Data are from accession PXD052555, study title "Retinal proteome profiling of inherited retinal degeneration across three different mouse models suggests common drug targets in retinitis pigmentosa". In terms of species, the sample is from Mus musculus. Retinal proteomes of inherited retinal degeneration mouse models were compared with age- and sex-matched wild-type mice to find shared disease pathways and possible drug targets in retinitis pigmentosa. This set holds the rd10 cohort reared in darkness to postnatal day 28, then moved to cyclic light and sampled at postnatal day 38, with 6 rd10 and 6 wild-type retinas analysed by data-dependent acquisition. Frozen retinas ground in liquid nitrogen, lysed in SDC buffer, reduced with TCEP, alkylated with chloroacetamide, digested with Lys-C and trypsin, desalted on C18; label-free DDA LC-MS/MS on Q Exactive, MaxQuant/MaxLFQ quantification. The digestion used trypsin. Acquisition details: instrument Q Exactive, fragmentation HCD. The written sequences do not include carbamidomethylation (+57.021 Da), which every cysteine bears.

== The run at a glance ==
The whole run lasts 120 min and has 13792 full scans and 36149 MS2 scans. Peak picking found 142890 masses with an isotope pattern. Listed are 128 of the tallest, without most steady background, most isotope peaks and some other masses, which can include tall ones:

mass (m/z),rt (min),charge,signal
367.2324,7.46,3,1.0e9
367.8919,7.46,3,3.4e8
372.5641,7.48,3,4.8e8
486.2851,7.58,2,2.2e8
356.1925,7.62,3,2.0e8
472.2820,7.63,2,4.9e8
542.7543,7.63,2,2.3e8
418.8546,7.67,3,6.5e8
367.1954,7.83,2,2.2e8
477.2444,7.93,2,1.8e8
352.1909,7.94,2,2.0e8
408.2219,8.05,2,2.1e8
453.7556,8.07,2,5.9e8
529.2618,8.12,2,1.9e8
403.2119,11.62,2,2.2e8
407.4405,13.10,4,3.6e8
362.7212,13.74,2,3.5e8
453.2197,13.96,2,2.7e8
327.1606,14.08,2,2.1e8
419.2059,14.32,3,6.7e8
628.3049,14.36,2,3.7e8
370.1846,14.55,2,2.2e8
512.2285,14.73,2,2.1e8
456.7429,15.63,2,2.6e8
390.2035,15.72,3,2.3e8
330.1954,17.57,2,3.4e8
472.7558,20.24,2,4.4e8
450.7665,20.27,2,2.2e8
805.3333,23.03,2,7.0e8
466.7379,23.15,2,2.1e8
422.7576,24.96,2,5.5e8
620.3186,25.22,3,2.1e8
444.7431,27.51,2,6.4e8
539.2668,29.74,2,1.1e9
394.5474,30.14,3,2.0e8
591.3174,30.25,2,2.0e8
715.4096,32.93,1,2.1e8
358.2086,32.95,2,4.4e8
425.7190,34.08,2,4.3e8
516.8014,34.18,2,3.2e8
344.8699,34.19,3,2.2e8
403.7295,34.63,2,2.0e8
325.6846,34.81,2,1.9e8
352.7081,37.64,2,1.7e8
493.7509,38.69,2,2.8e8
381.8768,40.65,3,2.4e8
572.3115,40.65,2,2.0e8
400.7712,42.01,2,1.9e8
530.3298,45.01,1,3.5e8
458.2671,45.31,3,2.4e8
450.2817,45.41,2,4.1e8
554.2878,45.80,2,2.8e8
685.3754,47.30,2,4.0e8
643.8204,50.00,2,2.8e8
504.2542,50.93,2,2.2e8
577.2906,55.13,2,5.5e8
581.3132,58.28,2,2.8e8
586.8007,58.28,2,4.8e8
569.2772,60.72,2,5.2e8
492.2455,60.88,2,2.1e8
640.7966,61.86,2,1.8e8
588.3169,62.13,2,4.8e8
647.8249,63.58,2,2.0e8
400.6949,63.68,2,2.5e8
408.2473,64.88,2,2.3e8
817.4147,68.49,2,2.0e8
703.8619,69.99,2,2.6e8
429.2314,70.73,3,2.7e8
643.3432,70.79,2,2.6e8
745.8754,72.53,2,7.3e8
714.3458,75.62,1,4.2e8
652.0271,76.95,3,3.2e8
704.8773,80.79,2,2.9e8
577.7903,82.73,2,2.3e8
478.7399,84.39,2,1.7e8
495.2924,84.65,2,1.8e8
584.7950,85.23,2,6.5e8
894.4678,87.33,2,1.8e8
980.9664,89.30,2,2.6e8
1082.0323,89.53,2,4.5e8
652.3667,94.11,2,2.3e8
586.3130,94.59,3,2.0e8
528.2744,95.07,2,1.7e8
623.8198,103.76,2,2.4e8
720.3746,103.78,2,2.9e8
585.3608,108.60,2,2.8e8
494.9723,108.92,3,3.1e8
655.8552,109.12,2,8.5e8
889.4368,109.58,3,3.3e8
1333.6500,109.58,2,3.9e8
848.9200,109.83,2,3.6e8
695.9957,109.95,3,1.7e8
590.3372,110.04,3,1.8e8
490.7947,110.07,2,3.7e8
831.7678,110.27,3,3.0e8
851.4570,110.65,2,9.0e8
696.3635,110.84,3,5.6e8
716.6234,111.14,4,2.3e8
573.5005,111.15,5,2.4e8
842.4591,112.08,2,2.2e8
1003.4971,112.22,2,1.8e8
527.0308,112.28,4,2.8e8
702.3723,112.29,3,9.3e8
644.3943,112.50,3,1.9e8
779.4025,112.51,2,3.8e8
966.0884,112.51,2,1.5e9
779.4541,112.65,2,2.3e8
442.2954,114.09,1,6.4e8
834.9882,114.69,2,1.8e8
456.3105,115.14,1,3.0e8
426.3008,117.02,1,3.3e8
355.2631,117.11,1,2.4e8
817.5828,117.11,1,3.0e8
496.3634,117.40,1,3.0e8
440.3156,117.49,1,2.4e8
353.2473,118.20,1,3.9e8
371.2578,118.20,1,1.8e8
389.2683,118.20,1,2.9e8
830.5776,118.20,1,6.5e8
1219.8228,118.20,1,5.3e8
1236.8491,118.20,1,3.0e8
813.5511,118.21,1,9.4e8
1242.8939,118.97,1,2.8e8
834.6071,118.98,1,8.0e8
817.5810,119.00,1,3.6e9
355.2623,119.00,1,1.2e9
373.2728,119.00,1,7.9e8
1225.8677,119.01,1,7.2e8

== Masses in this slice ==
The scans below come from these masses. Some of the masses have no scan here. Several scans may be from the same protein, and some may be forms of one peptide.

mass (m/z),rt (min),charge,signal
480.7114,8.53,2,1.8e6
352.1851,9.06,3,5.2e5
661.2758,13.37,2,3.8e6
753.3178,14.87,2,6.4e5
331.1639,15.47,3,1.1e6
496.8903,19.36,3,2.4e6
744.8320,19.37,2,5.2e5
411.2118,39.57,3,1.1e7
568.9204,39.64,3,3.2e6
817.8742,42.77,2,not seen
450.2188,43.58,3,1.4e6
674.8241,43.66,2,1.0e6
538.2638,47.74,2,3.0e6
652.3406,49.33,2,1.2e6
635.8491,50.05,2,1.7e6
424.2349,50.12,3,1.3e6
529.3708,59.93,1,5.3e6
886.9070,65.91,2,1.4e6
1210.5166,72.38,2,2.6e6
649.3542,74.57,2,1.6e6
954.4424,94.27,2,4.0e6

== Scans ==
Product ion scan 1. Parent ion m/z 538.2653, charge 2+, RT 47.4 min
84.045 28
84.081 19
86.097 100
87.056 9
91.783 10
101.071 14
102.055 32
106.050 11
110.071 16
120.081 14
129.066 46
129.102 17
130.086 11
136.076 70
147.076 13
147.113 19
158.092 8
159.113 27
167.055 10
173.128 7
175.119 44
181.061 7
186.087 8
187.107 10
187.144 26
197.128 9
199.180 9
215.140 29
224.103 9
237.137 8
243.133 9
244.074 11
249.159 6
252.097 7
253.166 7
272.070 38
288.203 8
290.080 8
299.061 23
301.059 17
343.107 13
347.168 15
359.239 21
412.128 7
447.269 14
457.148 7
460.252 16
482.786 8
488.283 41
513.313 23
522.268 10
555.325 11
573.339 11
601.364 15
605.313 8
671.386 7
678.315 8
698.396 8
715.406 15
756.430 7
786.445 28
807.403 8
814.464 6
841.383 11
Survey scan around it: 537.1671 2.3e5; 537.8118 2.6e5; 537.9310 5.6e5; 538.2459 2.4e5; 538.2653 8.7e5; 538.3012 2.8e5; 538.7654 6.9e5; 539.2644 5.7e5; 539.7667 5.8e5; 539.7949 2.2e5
Interpreted peaks:
m/z 175.119: y1 +R
m/z 288.203: y2 +L
m/z 359.239: y3 +A
m/z 488.283: y4 +E
m/z 601.364: y5 +I
m/z 715.406: y6 +N
m/z 786.445: y7 +A
m/z 290.080: b2 +EC
m/z 158.092: y1-17
m/z 272.070: b2-18
m/z 343.107: b3-18
m/z 457.148: b4-18
m/z 102.055: a1
m/z 84.045: imm E-18
m/z 86.097: imm L/I
m/z 87.056: imm N
Peptide call: ECANIEALR [0.99]
Source protein: 5,6-dihydroxyindole-2-carboxylic acid oxidase (Tyrp1, P07147)

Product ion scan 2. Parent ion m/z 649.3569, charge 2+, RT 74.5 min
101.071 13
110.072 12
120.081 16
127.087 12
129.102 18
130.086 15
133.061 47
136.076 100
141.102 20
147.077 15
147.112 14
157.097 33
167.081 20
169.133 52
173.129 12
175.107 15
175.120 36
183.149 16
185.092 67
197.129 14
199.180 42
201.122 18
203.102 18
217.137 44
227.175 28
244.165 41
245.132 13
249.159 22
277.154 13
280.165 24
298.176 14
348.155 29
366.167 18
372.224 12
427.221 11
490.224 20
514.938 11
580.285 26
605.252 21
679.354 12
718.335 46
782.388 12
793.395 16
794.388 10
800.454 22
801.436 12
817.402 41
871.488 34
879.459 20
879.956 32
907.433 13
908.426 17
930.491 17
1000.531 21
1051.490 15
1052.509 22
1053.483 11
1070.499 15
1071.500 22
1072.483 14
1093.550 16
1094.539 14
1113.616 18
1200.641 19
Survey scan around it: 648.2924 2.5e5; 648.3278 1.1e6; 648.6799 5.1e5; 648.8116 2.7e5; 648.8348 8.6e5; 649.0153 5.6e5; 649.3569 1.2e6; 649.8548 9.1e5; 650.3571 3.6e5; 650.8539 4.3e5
Interpreted peaks:
m/z 147.112: y1 +K
m/z 244.165: y2 +P
m/z 372.224: y4 +GA
m/z 800.454: y8
m/z 871.488: y9 +A
m/z 1000.531: y10 +E
m/z 1113.616: y11 +L
m/z 1200.641: y12 +S
m/z 185.092: b2 +PS
m/z 298.176: b3 +L
m/z 427.221: b4 +E
m/z 129.102: y1-18
m/z 130.086: y1-17
m/z 167.081: b2-18
m/z 280.165: b3-18
m/z 157.097: a2
Peptide call: PSLEASLEVGAPK [0.99]
Source protein: AHNAK nucleoprotein 2 (Ahnak2, A0A7N9VR94)

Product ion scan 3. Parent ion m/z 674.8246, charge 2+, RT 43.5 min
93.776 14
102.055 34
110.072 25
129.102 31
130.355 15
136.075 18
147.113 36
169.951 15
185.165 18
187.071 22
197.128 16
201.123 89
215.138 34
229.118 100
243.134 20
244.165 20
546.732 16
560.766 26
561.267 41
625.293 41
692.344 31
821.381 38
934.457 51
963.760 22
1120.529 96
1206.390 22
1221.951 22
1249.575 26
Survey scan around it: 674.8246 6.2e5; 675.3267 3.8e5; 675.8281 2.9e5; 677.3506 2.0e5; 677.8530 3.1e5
Interpreted peaks:
m/z 147.113: y1 +K
m/z 692.344: y5
m/z 821.381: y6 +E
m/z 934.457: y7 +L
m/z 1120.529: y9 +GE
m/z 560.766: y9^2
m/z 1249.575: y10 +E
m/z 625.293: y10^2
m/z 229.118: b2 +VE
m/z 129.102: y1-18
m/z 201.123: a2
m/z 187.071: int EG
m/z 215.138: int EL-28
m/z 243.134: int EL
m/z 102.055: imm E
Peptide call: VEGELEEMERK [0.99]
Source protein: Myosin-10 (Myh10, Q61879)

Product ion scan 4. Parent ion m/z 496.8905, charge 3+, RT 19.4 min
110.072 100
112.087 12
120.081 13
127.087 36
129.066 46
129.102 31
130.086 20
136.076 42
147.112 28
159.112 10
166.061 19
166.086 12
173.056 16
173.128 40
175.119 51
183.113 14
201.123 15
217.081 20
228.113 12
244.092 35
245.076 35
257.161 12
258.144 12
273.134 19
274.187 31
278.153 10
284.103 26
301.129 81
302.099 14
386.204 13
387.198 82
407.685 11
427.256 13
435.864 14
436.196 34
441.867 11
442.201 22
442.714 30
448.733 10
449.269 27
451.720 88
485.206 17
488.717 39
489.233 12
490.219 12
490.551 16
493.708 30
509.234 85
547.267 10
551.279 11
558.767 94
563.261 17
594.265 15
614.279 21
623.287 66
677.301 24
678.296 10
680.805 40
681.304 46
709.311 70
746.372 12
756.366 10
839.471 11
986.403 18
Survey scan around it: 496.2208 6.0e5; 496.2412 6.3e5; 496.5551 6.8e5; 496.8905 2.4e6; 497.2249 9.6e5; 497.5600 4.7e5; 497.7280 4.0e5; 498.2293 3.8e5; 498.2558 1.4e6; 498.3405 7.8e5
Interpreted peaks:
m/z 175.119: y1 +R
m/z 387.198: y6^2
m/z 451.720: y7^2 +E
m/z 509.234: y8^2 +D
m/z 558.767: y9^2 +V
m/z 623.287: y10^2 +E
m/z 680.805: y11^2 +D
m/z 709.311: y12^2 +G
m/z 129.066: b2 +AG
m/z 244.092: b3 +D
m/z 756.366: y6-17
m/z 442.714: y7-18^2
m/z 614.279: y10-18^2
m/z 302.099: int GDE
m/z 112.087: imm R-17
m/z 681.304: y11^2 M+1
Peptide call: AGDEVDEPSERER [0.99]
Source protein: Zinc finger protein 512 (Znf512, Q69Z99)

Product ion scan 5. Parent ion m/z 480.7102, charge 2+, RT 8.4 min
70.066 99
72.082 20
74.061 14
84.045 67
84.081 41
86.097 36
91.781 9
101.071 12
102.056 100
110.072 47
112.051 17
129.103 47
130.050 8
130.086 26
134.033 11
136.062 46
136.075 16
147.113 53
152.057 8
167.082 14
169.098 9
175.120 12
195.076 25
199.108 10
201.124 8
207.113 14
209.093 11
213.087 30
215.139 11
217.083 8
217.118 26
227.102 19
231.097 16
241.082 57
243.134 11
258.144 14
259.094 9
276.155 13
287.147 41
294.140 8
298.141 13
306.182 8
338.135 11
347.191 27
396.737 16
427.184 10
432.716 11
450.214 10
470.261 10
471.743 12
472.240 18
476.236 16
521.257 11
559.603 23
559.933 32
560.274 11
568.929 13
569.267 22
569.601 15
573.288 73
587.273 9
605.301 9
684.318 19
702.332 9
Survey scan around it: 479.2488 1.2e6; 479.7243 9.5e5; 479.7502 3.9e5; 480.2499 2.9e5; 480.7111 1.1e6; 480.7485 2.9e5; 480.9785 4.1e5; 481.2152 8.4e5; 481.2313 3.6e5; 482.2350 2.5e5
Interpreted peaks:
m/z 147.113: y1 +K
m/z 276.155: y2 +E
m/z 347.191: y3 +A
m/z 476.236: y4 +E
m/z 573.288: y5 +P
m/z 287.147: y5^2
m/z 702.332: y6 +E
m/z 259.094: b2 +EE
m/z 129.103: y1-18
m/z 130.086: y1-17
m/z 258.144: y2-18
m/z 684.318: y6-18
m/z 241.082: b2-18
m/z 102.056: a1
m/z 231.097: a2
m/z 298.141: int PEA
m/z 427.184: int EPEA
m/z 70.066: imm P
m/z 84.045: imm E-18
m/z 84.081: imm K-17
Peptide call: EEEPEAEK [0.99]
Source protein: Neurofilament medium polypeptide (Nefm, P08553)

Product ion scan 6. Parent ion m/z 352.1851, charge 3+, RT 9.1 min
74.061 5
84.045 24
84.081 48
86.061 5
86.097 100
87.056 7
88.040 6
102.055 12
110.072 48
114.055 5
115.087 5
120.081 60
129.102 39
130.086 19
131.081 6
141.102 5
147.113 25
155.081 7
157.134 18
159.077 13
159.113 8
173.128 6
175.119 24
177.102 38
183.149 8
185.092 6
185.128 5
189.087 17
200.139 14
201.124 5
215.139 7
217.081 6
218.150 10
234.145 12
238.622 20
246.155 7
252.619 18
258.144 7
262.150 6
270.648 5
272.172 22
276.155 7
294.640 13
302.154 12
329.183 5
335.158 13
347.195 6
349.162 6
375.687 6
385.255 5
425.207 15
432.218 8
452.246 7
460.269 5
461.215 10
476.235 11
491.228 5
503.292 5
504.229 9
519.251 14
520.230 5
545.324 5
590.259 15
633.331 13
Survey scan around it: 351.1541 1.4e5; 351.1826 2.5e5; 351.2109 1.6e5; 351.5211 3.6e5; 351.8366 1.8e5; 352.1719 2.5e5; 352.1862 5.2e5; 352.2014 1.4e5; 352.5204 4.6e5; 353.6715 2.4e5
Interpreted peaks:
m/z 147.113: y1 +K
m/z 74.061: y1^2
m/z 234.145: y2 +S
m/z 452.246: y4 +FA
m/z 504.229: b5
m/z 252.619: b5^2
m/z 302.154: b6^2 +V
m/z 375.687: b7^2 +F
m/z 129.102: y1-18
m/z 130.086: y1-17
m/z 349.162: b4-18
m/z 476.235: a5
m/z 84.081: imm K-17
m/z 110.072: imm H
m/z 120.081: imm F
Peptide call: HGATHVFASK [0.99]
Source protein: SWI/SNF-related matrix-associated actin-dependent regulator of chromatin subfamily A member 5 (Smarca5, Q91ZW3)

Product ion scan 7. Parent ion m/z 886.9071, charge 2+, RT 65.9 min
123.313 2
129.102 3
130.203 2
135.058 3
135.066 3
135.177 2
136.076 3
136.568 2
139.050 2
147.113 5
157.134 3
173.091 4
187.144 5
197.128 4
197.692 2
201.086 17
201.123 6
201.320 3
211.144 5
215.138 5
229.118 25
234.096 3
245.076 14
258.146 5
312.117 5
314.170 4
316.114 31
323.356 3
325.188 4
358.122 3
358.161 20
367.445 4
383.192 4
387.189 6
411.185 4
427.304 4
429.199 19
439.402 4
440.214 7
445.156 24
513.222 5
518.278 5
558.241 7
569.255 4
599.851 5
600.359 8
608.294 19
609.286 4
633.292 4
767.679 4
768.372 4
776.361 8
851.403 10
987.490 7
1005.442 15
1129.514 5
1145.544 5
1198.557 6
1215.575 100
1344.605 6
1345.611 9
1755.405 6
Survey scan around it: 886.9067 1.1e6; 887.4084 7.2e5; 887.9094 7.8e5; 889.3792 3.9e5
Interpreted peaks:
m/z 147.113: y1 +K
m/z 518.278: y4 +LEE
m/z 776.361: y6 +EE
m/z 1005.442: y8 +ND
m/z 1215.575: y10 +PL
m/z 608.294: y10^2
m/z 1344.605: y11 +E
m/z 229.118: b2 +ID
m/z 358.161: b3 +E
m/z 429.199: b4 +A
m/z 558.241: b5 +E
m/z 768.372: b7 +PL
m/z 129.102: y1-18
m/z 258.146: y2-18
m/z 387.189: y3-18
m/z 1198.557: y10-17
m/z 411.185: b4-18
m/z 201.123: a2
m/z 173.091: int EA-28
m/z 201.086: int EA
m/z 211.144: int PL
m/z 245.076: int DE
m/z 316.114: int DEA
m/z 325.188: int PLN
m/z 440.214: int PLND
m/z 445.156: int DEAE
m/z 569.255: int PLNDE
m/z 1345.611: y11 M+1
Peptide call: IDEAEPLNDEELEEK [0.99]
Source protein: SWI/SNF-related matrix-associated actin-dependent regulator of chromatin subfamily A member 5 (Smarca5, Q91ZW3)

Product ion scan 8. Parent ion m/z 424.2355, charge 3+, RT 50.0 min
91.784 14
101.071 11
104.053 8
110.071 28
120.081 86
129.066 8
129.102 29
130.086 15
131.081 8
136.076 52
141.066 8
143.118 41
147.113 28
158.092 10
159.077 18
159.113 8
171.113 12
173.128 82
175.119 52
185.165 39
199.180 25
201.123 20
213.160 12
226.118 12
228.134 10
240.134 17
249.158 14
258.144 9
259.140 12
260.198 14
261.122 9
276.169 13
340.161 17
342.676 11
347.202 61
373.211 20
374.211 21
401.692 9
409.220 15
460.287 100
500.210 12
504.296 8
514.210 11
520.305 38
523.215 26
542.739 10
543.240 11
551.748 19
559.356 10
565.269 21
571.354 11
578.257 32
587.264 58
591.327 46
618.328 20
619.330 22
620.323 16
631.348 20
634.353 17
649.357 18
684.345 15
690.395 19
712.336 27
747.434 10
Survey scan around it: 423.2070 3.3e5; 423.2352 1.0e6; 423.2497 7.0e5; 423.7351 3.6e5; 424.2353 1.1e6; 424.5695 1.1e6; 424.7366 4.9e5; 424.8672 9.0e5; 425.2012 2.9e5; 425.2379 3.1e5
Interpreted peaks:
m/z 175.119: y1 +R
m/z 276.169: y2 +T
m/z 347.202: y3 +A
m/z 460.287: y4 +I
m/z 559.356: y5 +V
m/z 340.161: b3 +TTH
m/z 565.269: b5 +PQ
m/z 712.336: b6 +F
m/z 158.092: y1-17
m/z 259.140: y2-17
m/z 684.345: a6
m/z 101.071: imm Q
m/z 110.071: imm H
m/z 120.081: imm F
Peptide call: TTHPQFVIATR [0.99]
Source protein: 5,6-dihydroxyindole-2-carboxylic acid oxidase (Tyrp1, P07147)

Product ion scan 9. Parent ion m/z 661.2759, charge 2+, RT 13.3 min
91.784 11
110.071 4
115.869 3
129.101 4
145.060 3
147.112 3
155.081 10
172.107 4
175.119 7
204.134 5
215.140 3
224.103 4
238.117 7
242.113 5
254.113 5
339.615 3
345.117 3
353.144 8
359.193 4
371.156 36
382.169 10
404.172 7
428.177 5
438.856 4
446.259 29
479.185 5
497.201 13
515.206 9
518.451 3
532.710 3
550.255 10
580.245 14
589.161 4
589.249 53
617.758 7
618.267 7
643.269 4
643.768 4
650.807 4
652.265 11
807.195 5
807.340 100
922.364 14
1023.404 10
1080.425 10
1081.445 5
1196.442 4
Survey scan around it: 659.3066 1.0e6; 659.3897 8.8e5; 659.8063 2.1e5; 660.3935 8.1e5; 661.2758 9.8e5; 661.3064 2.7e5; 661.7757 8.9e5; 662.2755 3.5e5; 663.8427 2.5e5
Interpreted peaks:
m/z 175.119: y1 +R
m/z 550.255: y6
m/z 807.340: y8 +PC
m/z 404.172: y8^2
m/z 922.364: y9 +D
m/z 1023.404: y10 +T
m/z 1080.425: y11 +G
m/z 589.249: y12^2 +P
m/z 617.758: y13^2 +G
m/z 145.060: b2 +SG
m/z 242.113: b3 +P
m/z 515.206: b6 +GTD
m/z 580.245: y12-18^2
m/z 224.103: b3-18
m/z 382.169: b5-18
m/z 497.201: b6-18
m/z 652.265: p-18^2
m/z 155.081: int GP
m/z 371.156: int PGTD
Peptide call: SGPGTDPCGSSSGR [0.99]
Source protein: 5,6-dihydroxyindole-2-carboxylic acid oxidase (Tyrp1, P07147)

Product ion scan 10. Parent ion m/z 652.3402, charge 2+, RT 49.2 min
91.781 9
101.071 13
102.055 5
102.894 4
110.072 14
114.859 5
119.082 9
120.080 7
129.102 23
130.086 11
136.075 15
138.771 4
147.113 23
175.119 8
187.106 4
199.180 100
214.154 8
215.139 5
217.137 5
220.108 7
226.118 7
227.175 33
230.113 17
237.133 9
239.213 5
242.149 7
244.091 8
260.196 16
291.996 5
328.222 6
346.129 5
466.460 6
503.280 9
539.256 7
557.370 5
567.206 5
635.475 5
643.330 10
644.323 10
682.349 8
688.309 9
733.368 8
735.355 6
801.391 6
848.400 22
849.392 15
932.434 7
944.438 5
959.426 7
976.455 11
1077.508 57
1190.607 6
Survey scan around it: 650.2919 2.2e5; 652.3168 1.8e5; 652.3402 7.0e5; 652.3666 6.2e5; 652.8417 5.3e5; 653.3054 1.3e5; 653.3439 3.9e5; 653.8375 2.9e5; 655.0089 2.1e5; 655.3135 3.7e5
Interpreted peaks:
m/z 147.113: y1 +K
m/z 260.196: y2 +L
m/z 503.280: y4 +NE
m/z 733.368: y6 +TE
m/z 848.400: y7 +D
m/z 976.455: y8 +Q
m/z 1077.508: y9 +T
m/z 539.256: y9^2
m/z 227.175: b2 +LI
m/z 328.222: b3 +T
m/z 801.391: b7
m/z 129.102: y1-18
m/z 130.086: y1-17
m/z 959.426: y8-17
m/z 199.180: a2
m/z 643.330: p-18^2
m/z 215.139: int IT
m/z 230.113: int TQ
m/z 244.091: int QD
m/z 101.071: imm Q
m/z 102.055: imm E
Peptide call: LITQDTENELK [0.99]
Source protein: Signal transducer and activator of transcription 5B (Stat5b, P42232) (or a close relative)

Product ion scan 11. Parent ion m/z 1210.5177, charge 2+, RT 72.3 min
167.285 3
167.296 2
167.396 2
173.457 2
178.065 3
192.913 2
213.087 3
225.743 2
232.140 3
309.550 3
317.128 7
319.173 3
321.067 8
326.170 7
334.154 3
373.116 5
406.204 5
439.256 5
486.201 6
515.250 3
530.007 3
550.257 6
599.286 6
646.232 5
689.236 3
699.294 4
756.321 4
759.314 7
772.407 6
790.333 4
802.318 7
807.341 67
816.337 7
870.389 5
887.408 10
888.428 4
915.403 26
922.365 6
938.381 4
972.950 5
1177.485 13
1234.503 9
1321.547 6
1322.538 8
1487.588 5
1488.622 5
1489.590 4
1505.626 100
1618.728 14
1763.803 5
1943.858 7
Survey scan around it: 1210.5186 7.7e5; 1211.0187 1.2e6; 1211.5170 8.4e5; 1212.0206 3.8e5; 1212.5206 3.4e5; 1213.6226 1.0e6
Relative to scan 9, this peptide measures about 1098.48 Da heavier. Recurring here: that scan's y6, y8 and y9.
Interpreted peaks:
m/z 232.140: y2 +GR
m/z 319.173: y3 +S
m/z 406.204: y4 +S
m/z 550.257: y6 +GS
m/z 807.341: y8 +PC
m/z 922.365: y9 +D
m/z 1177.485: y12 +PGT
m/z 1234.503: y13 +G
m/z 1321.547: y14 +S
m/z 1505.626: y16 +PS
m/z 1618.728: y17 +L
m/z 1943.858: y20 +PDL
m/z 317.128: b3 +GVC
m/z 689.236: b6 +CPD
m/z 802.318: b7 +L
m/z 915.403: b8 +L
m/z 887.408: a8
m/z 213.087: int PD
m/z 321.067: int CC
m/z 326.170: int PDL
m/z 373.116: int CPD
m/z 439.256: int PDLL
m/z 486.201: int CPDL
Peptide call: GVCCPDLLPSSGPGTDPCGSSSGR [0.99]
Source protein: 5,6-dihydroxyindole-2-carboxylic acid oxidase (Tyrp1, P07147)

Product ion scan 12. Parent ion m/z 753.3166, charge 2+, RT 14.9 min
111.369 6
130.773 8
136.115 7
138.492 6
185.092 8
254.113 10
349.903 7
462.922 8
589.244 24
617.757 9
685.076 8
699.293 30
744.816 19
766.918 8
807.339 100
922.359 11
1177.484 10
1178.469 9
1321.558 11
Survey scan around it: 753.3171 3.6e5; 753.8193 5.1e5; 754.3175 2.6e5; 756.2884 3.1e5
Compared with scan 9, the neutral mass is about 184.08 Da heavier. The peaks in common include scan 9's y8, y9, y12^2 and y13^2. Moved by the same mass: that scan's b6 to 699.293 (b8 here).
Interpreted peaks:
m/z 807.339: y8
m/z 922.359: y9 +D
m/z 1177.484: y12 +PGT
m/z 589.244: y12^2
m/z 617.757: y13^2 +G
m/z 1321.558: y14 +S
m/z 185.092: b2 +PS
m/z 699.293: b8
m/z 254.113: b3-18
m/z 744.816: p-17^2
Peptide call: PSSGPGTDPCGSSSGR [0.90]
Source protein: 5,6-dihydroxyindole-2-carboxylic acid oxidase (Tyrp1, P07147)

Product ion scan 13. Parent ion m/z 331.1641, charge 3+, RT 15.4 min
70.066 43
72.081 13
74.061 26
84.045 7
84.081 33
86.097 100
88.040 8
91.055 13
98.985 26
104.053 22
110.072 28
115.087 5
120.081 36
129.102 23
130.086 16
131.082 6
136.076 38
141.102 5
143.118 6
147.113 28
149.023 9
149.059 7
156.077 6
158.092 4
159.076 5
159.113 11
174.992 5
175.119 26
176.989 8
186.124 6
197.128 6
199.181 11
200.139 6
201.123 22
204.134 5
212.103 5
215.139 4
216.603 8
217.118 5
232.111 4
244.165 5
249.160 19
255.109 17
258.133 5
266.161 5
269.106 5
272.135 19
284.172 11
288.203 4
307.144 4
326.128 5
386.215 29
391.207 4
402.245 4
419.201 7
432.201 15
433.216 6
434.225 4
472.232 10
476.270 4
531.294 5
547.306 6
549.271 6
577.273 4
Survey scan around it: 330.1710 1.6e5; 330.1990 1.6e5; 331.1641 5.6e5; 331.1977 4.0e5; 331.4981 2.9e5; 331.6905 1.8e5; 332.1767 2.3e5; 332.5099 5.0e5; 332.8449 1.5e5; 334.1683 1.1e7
Interpreted peaks:
m/z 147.113: y1 +K
m/z 74.061: y1^2
m/z 284.172: y2 +H
m/z 472.232: y4 +GM
m/z 272.135: b2 +DR
m/z 419.201: b3 +F
m/z 577.273: b5 +TG
m/z 129.102: y1-18
m/z 130.086: y1-17
m/z 266.161: y2-18
m/z 255.109: b2-17
m/z 88.040: a1
m/z 391.207: a3
m/z 326.128: int GMH
m/z 84.081: imm K-17
m/z 104.053: imm M
m/z 110.072: imm H
m/z 120.081: imm F
Peptide call: DRFTGMHK [0.99]
Source protein: CUGBP Elav-like family member 4 (Celf4, Q7TSY6)

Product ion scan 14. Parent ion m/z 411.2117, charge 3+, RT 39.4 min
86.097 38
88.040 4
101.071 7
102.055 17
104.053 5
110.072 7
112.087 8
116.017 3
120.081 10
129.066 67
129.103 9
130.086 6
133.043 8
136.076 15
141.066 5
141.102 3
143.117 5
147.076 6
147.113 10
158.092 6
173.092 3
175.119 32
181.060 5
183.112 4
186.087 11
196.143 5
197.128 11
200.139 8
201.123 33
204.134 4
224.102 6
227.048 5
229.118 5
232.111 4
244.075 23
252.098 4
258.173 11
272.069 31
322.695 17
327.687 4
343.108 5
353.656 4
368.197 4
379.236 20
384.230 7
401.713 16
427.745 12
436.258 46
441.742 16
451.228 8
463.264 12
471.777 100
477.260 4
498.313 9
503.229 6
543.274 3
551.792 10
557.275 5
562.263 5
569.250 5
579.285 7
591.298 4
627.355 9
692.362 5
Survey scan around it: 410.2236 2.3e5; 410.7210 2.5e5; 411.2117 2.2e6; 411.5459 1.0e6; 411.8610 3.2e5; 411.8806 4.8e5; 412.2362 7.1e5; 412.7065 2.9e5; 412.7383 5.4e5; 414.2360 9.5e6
Interpreted peaks:
m/z 175.119: y1 +R
m/z 258.173: y4^2 +ALR
m/z 322.695: y5^2 +E
m/z 379.236: y6^2 +I
m/z 436.258: y7^2 +N
m/z 471.777: y8^2 +A
m/z 551.792: y9^2 +C
m/z 368.197: y9^3
m/z 158.092: y1-17
m/z 498.313: y4-17
m/z 627.355: y5-17
m/z 427.745: y7-17^2
m/z 463.264: y8-17^2
m/z 543.274: y9-17^2
m/z 272.069: b2-18
m/z 343.108: b3-18
m/z 102.055: a1
m/z 186.087: int AN
m/z 86.097: imm L/I
m/z 112.087: imm R-17
m/z 133.043: imm C(cam)
Peptide call: ECANIEALRR [0.99]
Source protein: 5,6-dihydroxyindole-2-carboxylic acid oxidase (Tyrp1, P07147)

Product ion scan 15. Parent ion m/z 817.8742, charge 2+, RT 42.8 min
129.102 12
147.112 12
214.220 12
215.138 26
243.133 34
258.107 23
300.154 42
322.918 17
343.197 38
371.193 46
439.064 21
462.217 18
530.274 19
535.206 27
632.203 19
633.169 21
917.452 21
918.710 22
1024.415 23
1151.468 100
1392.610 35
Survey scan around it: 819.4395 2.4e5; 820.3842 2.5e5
Interpreted peaks:
m/z 147.112: y1 +K
m/z 462.217: y4 +GEE
m/z 1151.468: y11
m/z 1392.610: y14 +GAL
m/z 243.133: b2 +LE
m/z 300.154: b3 +G
m/z 371.193: b4 +A
m/z 129.102: y1-18
m/z 215.138: a2
m/z 343.197: a4
m/z 258.107: int EGA
Peptide call: LEGALGADTTEDGEEK [0.90]
Source protein: Myoferlin (Myof, Q69ZN7)

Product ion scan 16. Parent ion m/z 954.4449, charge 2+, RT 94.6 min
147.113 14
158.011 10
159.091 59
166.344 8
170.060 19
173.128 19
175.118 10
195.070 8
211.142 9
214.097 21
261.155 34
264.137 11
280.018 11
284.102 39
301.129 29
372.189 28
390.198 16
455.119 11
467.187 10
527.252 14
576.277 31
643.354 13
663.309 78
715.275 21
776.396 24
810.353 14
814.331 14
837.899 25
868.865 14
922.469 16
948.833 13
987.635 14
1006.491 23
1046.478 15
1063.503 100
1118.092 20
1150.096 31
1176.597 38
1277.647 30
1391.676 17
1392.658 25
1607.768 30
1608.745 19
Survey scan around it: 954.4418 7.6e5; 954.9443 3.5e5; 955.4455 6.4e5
Interpreted peaks:
m/z 147.113: y1 +K
m/z 261.155: y2 +N
m/z 390.198: y3 +E
m/z 576.277: y4 +W
m/z 663.309: y5 +S
m/z 776.396: y6 +I
m/z 1006.491: y8 +TE
m/z 1063.503: y9 +G
m/z 1176.597: y10 +L
m/z 1277.647: y11 +T
m/z 1391.676: y12 +N
m/z 1607.768: y14 +TD
m/z 301.129: b2 +WN
m/z 372.189: y3-18
m/z 1046.478: y9-17
m/z 284.102: b2-17
m/z 715.275: b6-17
m/z 159.091: imm W
Peptide call: WNTDNTLGTEISWENK [0.99]
Source protein: Non-selective voltage-gated ion channel VDAC3 (Vdac3, Q60931)

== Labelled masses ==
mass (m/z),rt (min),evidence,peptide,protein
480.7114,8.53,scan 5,EEEPEAEK,Nefm
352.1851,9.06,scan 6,HGATHVFASK,Smarca5
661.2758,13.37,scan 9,SGPGTDPCGSSSGR,Tyrp1
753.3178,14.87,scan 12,PSSGPGTDPCGSSSGR,Tyrp1
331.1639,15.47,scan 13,DRFTGMHK,Celf4
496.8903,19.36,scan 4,AGDEVDEPSERER,Znf512
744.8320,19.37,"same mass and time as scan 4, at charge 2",AGDEVDEPSERER,Znf512
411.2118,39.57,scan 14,ECANIEALRR,Tyrp1
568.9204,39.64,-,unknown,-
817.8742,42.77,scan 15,LEGALGADTTEDGEEK,Myof
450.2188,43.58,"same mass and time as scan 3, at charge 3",VEGELEEMERK,Myh10
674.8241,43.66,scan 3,VEGELEEMERK,Myh10
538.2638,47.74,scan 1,ECANIEALR,Tyrp1
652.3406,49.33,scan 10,LITQDTENELK,Stat5b (or a close relative)
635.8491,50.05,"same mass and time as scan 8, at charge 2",TTHPQFVIATR,Tyrp1
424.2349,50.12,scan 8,TTHPQFVIATR,Tyrp1
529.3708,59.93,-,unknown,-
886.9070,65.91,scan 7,IDEAEPLNDEELEEK,Smarca5
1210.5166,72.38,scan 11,GVCCPDLLPSSGPGTDPCGSSSGR,Tyrp1
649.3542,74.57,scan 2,PSLEASLEVGAPK,Ahnak2
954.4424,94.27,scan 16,WNTDNTLGTEISWENK,Vdac3

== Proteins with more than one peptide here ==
- Scans 1, 8, 9, 11, 12 and 14: 6 peptides of 5,6-dihydroxyindole-2-carboxylic acid oxidase (Tyrp1, P07147). These scans cover residues 29-62 and 154-164 of its 537 residues.
- Scans 6 and 7: 2 peptides of SWI/SNF-related matrix-associated actin-dependent regulator of chromatin subfamily A member 5 (Smarca5, Q91ZW3). These scans cover residues 655-664 and 819-833 of its 1051 residues.